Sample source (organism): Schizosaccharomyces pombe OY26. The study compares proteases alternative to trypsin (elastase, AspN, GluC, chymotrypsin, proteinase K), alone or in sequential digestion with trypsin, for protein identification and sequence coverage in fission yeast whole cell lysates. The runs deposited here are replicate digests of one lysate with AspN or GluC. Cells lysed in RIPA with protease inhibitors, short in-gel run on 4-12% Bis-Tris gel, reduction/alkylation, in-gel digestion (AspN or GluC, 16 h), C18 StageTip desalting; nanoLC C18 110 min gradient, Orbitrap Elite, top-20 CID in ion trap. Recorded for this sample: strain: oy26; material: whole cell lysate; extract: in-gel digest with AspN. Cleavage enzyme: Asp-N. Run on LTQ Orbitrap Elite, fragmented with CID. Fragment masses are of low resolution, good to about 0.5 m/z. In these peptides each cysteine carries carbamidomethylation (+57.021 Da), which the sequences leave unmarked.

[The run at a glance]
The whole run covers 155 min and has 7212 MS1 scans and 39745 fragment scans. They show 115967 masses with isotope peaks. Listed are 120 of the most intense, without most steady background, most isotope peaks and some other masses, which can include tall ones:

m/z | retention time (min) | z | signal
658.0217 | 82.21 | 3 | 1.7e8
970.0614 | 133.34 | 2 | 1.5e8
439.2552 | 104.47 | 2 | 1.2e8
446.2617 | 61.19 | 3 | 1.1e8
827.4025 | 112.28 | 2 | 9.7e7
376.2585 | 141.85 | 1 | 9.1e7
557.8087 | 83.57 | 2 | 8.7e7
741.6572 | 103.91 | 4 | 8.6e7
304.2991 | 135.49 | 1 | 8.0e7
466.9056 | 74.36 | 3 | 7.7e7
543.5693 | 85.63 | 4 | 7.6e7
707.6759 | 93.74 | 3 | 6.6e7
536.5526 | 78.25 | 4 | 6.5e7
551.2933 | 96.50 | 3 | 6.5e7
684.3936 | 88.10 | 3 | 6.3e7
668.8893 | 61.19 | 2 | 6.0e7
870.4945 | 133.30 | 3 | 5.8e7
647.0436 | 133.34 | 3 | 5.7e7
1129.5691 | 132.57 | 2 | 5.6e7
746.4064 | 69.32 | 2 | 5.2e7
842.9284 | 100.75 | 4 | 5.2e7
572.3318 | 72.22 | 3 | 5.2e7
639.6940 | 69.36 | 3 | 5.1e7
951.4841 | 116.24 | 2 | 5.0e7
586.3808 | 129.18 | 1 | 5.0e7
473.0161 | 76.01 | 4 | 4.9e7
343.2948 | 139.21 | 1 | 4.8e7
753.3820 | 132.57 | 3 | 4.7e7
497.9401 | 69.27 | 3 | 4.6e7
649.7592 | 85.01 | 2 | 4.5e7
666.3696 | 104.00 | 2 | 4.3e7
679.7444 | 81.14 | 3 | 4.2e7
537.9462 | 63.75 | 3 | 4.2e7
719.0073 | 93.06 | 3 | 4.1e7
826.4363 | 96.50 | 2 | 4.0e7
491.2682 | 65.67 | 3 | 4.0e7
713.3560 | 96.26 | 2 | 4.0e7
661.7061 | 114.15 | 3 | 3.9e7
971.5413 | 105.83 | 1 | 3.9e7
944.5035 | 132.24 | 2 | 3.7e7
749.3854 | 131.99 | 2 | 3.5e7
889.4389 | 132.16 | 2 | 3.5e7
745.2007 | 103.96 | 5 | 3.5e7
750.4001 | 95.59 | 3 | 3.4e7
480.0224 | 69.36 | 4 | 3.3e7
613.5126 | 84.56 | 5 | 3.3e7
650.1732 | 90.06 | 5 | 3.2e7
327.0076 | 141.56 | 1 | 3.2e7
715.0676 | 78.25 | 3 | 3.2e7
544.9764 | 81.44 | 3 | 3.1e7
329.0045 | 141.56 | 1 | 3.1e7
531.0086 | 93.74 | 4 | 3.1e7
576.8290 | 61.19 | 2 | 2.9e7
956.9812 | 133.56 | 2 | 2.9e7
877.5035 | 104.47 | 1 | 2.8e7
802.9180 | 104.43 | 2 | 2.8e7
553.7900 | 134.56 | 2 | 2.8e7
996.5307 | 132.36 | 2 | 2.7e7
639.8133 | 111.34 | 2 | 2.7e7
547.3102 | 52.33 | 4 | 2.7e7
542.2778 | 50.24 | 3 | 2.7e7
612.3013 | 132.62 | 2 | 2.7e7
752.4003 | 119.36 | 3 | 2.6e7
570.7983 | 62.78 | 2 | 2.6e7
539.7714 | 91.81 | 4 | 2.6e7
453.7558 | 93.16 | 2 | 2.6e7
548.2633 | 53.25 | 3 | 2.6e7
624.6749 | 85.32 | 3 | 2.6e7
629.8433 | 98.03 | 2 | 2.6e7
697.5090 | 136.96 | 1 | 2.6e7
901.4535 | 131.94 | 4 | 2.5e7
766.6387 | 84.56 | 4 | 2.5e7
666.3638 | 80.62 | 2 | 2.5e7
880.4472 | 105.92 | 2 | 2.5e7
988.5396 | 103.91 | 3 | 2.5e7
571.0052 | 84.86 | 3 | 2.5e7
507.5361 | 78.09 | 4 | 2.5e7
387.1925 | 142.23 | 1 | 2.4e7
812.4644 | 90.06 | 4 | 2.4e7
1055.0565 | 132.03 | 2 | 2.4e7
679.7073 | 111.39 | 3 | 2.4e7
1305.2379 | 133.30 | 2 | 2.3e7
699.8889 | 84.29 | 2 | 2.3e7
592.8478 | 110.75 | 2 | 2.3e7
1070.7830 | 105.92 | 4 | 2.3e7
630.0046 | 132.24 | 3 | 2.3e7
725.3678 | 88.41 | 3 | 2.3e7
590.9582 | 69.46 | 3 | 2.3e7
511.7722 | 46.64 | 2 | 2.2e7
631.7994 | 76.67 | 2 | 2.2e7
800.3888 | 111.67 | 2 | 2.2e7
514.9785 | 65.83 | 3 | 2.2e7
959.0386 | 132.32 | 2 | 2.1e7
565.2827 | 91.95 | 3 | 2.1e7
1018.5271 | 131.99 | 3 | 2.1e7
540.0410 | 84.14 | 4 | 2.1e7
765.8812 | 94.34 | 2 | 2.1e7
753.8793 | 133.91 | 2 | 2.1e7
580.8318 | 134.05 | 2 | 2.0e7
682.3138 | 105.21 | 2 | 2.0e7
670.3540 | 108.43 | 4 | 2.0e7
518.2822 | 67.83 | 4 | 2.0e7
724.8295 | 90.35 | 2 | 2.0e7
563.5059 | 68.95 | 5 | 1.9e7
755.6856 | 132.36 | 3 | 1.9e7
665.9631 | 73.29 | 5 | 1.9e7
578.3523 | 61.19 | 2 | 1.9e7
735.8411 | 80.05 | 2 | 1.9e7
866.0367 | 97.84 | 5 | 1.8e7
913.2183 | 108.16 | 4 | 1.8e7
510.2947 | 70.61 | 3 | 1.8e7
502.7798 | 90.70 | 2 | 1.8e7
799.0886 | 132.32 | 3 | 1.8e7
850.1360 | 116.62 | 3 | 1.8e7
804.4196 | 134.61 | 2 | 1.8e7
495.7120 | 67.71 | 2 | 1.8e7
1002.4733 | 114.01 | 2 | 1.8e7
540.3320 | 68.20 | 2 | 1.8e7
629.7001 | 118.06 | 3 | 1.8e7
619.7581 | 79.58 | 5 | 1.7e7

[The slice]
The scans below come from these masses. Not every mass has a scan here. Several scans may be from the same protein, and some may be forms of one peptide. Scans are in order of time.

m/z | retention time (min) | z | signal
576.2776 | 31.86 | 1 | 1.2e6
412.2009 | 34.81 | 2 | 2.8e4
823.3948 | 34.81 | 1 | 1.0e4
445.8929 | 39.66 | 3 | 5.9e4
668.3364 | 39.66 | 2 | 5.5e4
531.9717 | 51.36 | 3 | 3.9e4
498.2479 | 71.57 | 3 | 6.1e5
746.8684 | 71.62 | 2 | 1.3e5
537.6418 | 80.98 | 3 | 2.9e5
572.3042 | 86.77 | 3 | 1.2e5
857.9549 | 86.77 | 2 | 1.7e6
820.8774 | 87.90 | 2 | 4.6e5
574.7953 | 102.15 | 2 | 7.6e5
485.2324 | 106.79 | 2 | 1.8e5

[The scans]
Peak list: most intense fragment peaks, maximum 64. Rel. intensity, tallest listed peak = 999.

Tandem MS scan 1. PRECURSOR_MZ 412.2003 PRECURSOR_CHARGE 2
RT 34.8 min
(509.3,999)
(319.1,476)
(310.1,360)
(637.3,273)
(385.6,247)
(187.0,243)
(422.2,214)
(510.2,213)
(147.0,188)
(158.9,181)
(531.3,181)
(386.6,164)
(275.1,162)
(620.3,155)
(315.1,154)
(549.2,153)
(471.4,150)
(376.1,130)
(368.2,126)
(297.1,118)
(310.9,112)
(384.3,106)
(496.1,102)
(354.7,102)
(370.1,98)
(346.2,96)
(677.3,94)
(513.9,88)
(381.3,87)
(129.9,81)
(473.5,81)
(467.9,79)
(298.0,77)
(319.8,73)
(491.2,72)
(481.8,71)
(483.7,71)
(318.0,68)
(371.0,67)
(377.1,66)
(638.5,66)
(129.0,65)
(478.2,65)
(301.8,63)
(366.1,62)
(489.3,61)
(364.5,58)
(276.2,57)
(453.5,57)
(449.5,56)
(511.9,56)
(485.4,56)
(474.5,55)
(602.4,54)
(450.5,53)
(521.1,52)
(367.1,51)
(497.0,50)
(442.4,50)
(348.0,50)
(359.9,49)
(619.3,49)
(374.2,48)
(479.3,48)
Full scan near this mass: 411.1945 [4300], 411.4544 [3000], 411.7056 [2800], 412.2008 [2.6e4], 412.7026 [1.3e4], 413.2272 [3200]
Proposed peptide: DAQSFKQ (99%)
From: Probable glutamate--tRNA ligase, cytoplasmic (gus1, O13775)
Explained peaks: y4 at 509.3; y5^2 at 319.1; y5-H2O^2 at 310.1; y5 at 637.3; b2 at 187.0; y3 at 422.2; y4 iso1 at 510.2; y1 at 147.0; a2 at 158.9; b5-H2O at 531.3; y2 at 275.1; y5-NH3 at 620.3; b3 at 315.1; b5 at 549.2; b3-H2O at 297.1; y6^2 at 354.7; b6 at 677.3; y4-H2O at 491.2; y1-H2O at 129.0; y5-H2O at 619.3; a4 at 374.2

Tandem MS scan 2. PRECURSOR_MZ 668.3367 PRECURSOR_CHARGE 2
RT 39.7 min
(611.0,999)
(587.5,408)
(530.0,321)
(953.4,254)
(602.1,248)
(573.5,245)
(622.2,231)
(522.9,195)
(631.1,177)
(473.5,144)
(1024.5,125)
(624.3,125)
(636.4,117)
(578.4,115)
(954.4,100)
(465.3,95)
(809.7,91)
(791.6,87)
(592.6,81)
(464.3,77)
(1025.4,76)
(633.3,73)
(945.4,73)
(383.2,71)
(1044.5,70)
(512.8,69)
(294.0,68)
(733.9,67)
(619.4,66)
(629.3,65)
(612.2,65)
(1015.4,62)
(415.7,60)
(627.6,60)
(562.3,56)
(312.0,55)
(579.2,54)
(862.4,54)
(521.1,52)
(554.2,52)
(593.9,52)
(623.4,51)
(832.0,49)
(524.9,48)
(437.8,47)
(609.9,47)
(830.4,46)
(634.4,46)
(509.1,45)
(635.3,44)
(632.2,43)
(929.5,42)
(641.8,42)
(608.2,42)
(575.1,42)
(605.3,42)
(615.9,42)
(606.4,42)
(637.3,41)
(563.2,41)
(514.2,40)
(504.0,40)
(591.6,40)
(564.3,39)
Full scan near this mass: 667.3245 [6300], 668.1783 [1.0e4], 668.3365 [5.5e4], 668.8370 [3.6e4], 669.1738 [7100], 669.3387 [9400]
Proposed peptide: DPVAPRHTAVESG (99%)
From: Probable glutamate--tRNA ligase, cytoplasmic (gus1, O13775)
Explained peaks: y12^2 at 611.0; b11^2 at 587.5; y9 at 953.4; b10^2 at 522.9; b12^2 at 631.1; b9^2 at 473.5; y10 at 1024.5; b6 at 636.4; y9 iso1 at 954.4; y10 iso1 at 1025.4; b9 at 945.4; b4 at 383.2; b10 at 1044.5; b3-H2O at 294.0; y11^2 at 562.3; b3 at 312.0; b6 iso1 at 637.3

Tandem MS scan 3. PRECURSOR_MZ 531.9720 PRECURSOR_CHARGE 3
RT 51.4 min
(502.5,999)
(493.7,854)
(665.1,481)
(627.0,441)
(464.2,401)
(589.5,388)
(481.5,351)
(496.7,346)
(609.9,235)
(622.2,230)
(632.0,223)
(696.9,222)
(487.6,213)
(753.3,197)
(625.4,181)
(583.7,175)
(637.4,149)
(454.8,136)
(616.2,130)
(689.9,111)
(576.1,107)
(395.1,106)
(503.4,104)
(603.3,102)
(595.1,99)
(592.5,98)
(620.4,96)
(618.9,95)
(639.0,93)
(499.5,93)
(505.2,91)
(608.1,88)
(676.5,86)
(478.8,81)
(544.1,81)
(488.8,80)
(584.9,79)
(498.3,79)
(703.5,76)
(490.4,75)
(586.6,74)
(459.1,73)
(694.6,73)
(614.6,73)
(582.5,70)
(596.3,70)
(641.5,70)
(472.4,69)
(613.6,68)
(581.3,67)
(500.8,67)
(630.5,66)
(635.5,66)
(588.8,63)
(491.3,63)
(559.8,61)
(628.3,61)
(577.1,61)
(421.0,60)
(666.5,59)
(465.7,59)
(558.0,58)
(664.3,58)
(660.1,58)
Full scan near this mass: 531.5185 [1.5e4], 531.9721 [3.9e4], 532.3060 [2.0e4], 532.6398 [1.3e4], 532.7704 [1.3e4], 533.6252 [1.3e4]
Proposed peptide: DFKKTEKKVTWLA (60%)
From: Probable glutamate--tRNA ligase, cytoplasmic (gus1, O13775), if the peptide is right
Explained peaks: b12^3 at 502.5; y12^3 at 493.7; y5 at 589.5; b10^2 or b5-NH3 at 603.3; b5 at 620.4

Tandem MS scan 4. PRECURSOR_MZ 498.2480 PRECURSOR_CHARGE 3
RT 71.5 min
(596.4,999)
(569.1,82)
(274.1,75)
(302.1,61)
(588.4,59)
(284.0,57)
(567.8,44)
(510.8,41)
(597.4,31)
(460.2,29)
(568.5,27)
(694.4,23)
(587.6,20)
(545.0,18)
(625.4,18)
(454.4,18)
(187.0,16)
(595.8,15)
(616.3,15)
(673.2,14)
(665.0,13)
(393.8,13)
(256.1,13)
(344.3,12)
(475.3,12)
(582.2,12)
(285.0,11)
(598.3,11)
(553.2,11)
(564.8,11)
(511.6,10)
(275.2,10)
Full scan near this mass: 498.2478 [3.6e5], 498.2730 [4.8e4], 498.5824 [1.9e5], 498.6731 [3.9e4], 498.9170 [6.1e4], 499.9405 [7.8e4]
Proposed peptide: DWGNAYVREINR (99%)
From: Probable glutamate--tRNA ligase, cytoplasmic (gus1, O13775)
Explained peaks: y10^2 at 596.4; a2 at 274.1; b2 at 302.1; b2-H2O at 284.0; y9^2 at 567.8; y8^2 at 510.8; y11^3 at 460.2

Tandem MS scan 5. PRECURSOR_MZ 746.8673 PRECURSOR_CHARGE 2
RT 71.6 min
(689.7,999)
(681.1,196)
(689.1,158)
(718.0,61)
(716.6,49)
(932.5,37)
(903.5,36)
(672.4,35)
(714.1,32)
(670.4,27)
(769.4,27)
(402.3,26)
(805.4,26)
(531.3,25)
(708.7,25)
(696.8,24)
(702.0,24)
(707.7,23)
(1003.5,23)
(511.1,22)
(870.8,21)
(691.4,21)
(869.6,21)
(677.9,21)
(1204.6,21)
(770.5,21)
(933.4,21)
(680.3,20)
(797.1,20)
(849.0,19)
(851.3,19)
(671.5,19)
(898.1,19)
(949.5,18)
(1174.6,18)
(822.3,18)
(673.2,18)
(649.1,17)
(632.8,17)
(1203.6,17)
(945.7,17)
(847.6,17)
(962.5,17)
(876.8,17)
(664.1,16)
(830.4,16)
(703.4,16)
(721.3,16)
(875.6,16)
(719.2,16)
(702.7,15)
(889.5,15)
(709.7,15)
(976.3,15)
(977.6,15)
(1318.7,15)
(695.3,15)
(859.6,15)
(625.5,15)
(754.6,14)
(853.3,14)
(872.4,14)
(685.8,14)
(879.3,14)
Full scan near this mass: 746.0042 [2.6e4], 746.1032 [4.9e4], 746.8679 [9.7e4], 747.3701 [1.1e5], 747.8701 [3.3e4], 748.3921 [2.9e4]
Proposed peptide: DWGNAYVREINR (99%)
From: Probable glutamate--tRNA ligase, cytoplasmic (gus1, O13775)
Explained peaks: y11^2 at 689.7; y7-NH3 at 932.5; y5-NH3 at 670.4; y6-NH3 at 769.4; y3 at 402.3; y4 at 531.3; y8-NH3 at 1003.5; y8^2 at 511.1; b10 at 1204.6; y7-NH3 iso1 at 933.4

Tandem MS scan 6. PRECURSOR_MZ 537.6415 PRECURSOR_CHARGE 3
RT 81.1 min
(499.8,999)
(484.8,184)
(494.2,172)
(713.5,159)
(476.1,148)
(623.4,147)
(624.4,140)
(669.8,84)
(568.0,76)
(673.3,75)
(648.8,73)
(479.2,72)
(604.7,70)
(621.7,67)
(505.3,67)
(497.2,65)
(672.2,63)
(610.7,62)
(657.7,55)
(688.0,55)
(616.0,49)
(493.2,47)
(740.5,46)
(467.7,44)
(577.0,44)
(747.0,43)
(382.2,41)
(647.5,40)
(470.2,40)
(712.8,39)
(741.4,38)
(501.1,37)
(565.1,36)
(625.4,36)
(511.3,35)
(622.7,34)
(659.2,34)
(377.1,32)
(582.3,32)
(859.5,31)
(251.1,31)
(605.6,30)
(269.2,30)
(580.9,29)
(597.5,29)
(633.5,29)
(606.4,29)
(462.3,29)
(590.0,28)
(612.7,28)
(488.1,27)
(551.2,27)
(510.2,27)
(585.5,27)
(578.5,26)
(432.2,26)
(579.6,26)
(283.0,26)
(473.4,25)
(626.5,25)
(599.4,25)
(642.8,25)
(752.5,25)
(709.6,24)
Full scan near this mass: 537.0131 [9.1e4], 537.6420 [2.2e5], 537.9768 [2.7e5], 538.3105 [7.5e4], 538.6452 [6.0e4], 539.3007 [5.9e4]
Proposed peptide: DASGKVTSLKLELHL (99%)
From: Probable glutamate--tRNA ligase, cytoplasmic (gus1, O13775)
Explained peaks: b10^2 or b14^3 at 494.2; y12^2 at 669.8; y3 at 382.2; y4 at 511.3; b9 at 859.5; y2 at 269.2; y6 at 752.5

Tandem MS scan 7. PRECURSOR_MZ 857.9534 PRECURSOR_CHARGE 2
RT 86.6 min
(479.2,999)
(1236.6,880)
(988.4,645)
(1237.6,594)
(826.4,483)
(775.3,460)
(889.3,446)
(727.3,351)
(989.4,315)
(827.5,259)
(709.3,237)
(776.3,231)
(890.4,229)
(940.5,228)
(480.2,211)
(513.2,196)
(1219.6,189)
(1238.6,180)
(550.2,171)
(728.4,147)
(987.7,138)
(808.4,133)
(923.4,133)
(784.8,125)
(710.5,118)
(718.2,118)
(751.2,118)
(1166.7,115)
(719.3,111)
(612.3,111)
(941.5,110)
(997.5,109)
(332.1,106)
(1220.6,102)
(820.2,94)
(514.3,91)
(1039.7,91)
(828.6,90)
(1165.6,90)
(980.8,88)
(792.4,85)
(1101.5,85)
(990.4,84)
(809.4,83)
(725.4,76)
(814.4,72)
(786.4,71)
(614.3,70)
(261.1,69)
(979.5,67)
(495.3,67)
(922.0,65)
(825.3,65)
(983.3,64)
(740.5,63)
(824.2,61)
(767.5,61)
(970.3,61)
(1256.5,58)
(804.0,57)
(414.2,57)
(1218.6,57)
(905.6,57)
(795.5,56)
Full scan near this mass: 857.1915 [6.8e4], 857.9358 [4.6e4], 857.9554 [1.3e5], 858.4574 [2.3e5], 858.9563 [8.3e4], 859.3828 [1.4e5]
Proposed peptide: DVVKATIVNGPAAPYAE (99%)
From: Probable glutamate--tRNA ligase, cytoplasmic (gus1, O13775)
Explained peaks: y4 at 479.2; b13 at 1236.6; y10 at 988.4; b13 iso1 at 1237.6; b8 at 826.4; y8 at 775.3; y9 at 889.3; b7 at 727.3; y10 iso1 at 989.4; b8 iso1 at 827.5; b7-H2O at 709.3; y8 iso1 at 776.3; y9 iso1 at 890.4; b9 at 940.5; y4 iso1 at 480.2; b5 at 513.2; b13-NH3 at 1219.6; y5 at 550.2; b7 iso1 at 728.4; b8-H2O at 808.4; b9-NH3 at 923.4; b7-H2O iso1 at 710.5; y7 at 718.2; b9 iso1 at 941.5; b10 at 997.5; b13-NH3 iso1 at 1220.6; b5 iso1 at 514.3; b12 at 1165.6; y11 at 1101.5; b6 at 614.3; b10-H2O at 979.5; b5-H2O at 495.3; y10-H2O at 970.3; y13-NH3 at 1256.5; a4 at 414.2; b13-H2O at 1218.6

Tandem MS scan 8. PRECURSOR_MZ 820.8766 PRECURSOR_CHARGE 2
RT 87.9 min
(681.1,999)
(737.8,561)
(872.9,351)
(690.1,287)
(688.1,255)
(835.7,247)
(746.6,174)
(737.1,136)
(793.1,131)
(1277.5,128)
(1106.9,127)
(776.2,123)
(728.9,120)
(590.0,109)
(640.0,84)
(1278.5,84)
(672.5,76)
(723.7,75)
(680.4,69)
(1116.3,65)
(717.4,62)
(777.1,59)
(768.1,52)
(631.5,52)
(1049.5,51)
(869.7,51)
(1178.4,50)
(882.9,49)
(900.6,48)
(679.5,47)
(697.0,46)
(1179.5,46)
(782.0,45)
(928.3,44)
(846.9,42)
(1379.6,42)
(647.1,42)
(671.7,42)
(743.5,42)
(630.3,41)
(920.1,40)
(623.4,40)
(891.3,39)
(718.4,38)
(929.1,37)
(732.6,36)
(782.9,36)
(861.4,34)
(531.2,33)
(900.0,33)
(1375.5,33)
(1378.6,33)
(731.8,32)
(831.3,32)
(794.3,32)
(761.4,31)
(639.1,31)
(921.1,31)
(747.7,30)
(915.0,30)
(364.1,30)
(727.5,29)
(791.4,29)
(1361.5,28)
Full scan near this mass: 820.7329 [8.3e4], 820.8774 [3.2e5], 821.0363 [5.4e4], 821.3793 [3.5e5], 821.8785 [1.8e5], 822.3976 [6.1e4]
Proposed peptide: DAQSFKQDEEVTLM (99%)
From: Probable glutamate--tRNA ligase, cytoplasmic (gus1, O13775)
Explained peaks: b12^2 at 690.1; b13^2 at 746.6; b11 at 1277.5; b10^2 at 590.0; b11 iso1 at 1278.5; b9 at 1049.5; b10 at 1178.4; b10 iso1 at 1179.5; b5-H2O at 531.2; b12 at 1378.6; y3 at 364.1

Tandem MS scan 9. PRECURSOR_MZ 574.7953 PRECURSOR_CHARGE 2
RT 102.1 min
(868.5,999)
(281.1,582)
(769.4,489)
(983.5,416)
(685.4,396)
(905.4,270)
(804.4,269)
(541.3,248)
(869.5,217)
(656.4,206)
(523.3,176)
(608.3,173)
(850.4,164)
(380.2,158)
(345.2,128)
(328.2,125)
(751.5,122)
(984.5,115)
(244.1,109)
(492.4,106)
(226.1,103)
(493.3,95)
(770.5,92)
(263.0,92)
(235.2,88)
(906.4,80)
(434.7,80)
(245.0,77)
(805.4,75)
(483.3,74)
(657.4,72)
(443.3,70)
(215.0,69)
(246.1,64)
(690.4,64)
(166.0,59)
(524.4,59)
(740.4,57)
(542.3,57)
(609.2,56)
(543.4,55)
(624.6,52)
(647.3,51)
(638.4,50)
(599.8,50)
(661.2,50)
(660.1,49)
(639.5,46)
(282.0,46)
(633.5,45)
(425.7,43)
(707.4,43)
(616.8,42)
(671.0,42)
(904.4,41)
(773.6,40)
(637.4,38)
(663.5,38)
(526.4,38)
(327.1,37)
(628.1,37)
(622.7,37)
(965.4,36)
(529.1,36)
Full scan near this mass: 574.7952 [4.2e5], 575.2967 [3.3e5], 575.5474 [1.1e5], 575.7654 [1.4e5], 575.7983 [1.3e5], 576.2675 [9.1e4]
Proposed peptide: DKTPVDLVDF (99%)
From: Probable glutamate--tRNA ligase, cytoplasmic (gus1, O13775)
Explained peaks: b8 at 868.5; y2 at 281.1; b7 at 769.4; b9 at 983.5; y8 at 905.4; y7 at 804.4; b5 at 541.3; b8 iso1 at 869.5; b6 at 656.4; b5-H2O at 523.3; y5 at 608.3; b8-H2O at 850.4; y3 at 380.2; b3 at 345.2; b3-NH3 at 328.2; b9 iso1 at 984.5; b2 at 244.1; b9^2 at 492.4; b2-H2O at 226.1; b7 iso1 at 770.5; y2-H2O at 263.0; y8 iso1 at 906.4; b8^2 at 434.7; y7 iso1 at 805.4; b6 iso1 at 657.4; y1 at 166.0; b5 iso1 at 542.3; y5 iso1 at 609.2; b6-H2O at 638.4; y6 at 707.4; b3-H2O at 327.1; b9-H2O at 965.4

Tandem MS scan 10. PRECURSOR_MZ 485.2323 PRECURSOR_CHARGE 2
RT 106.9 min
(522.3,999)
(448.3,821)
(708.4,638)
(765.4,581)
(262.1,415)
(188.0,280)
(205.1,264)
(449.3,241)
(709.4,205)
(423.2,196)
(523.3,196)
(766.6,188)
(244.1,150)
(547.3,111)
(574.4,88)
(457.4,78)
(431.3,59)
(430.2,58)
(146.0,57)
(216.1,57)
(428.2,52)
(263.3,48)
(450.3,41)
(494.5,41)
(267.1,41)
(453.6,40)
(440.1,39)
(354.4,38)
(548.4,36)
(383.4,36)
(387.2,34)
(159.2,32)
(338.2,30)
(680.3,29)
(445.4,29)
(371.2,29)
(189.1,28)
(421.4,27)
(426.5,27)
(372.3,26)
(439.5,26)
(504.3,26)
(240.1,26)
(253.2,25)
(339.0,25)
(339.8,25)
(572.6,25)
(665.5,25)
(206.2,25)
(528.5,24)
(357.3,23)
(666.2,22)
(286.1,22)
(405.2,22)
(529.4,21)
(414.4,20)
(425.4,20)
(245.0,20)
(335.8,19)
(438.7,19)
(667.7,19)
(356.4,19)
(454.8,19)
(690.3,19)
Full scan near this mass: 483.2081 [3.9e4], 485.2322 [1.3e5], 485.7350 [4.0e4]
Proposed peptide: DHGLVWGW (99%)
From: Probable glutamate--tRNA ligase, cytoplasmic (gus1, O13775)
Explained peaks: b5 at 522.3; y3 at 448.3; b6 at 708.4; b7 at 765.4; y2 at 262.1; y1 at 205.1; y3 iso1 at 449.3; b6 iso1 at 709.4; b4 at 423.2; b5 iso1 at 523.3; b7 iso1 at 766.6; y2-H2O at 244.1; y4 at 547.3; y3-H2O at 430.2; y4 iso1 at 548.4; immonium W at 159.2; b5-H2O at 504.3; b2 at 253.2; b4-H2O at 405.2

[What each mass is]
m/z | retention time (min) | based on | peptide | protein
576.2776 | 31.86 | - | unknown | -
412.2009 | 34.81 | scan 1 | DAQSFKQ | gus1
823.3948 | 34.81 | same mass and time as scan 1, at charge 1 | DAQSFKQ | gus1
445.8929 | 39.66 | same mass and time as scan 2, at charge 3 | DPVAPRHTAVESG | gus1
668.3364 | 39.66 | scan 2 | DPVAPRHTAVESG | gus1
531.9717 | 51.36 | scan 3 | DFKKTEKKVTWLA (uncertain) | gus1, if the peptide is right
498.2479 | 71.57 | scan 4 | DWGNAYVREINR | gus1
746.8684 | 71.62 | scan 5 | DWGNAYVREINR | gus1
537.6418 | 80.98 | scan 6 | DASGKVTSLKLELHL | gus1
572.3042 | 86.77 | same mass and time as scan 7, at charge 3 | DVVKATIVNGPAAPYAE | gus1
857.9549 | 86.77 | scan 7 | DVVKATIVNGPAAPYAE | gus1
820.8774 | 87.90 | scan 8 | DAQSFKQDEEVTLM | gus1
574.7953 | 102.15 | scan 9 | DKTPVDLVDF | gus1
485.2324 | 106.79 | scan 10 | DHGLVWGW | gus1

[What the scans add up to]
- Scans 1, 2, 4, 5, 6, 7, 8, 9 and 10: 8 peptides of Probable glutamate--tRNA ligase, cytoplasmic (gus1, O13775). These scans cover residues 452-459, 510-539, 567-607 and 626-635 of its 716 residues. Scan 3 may belong here too.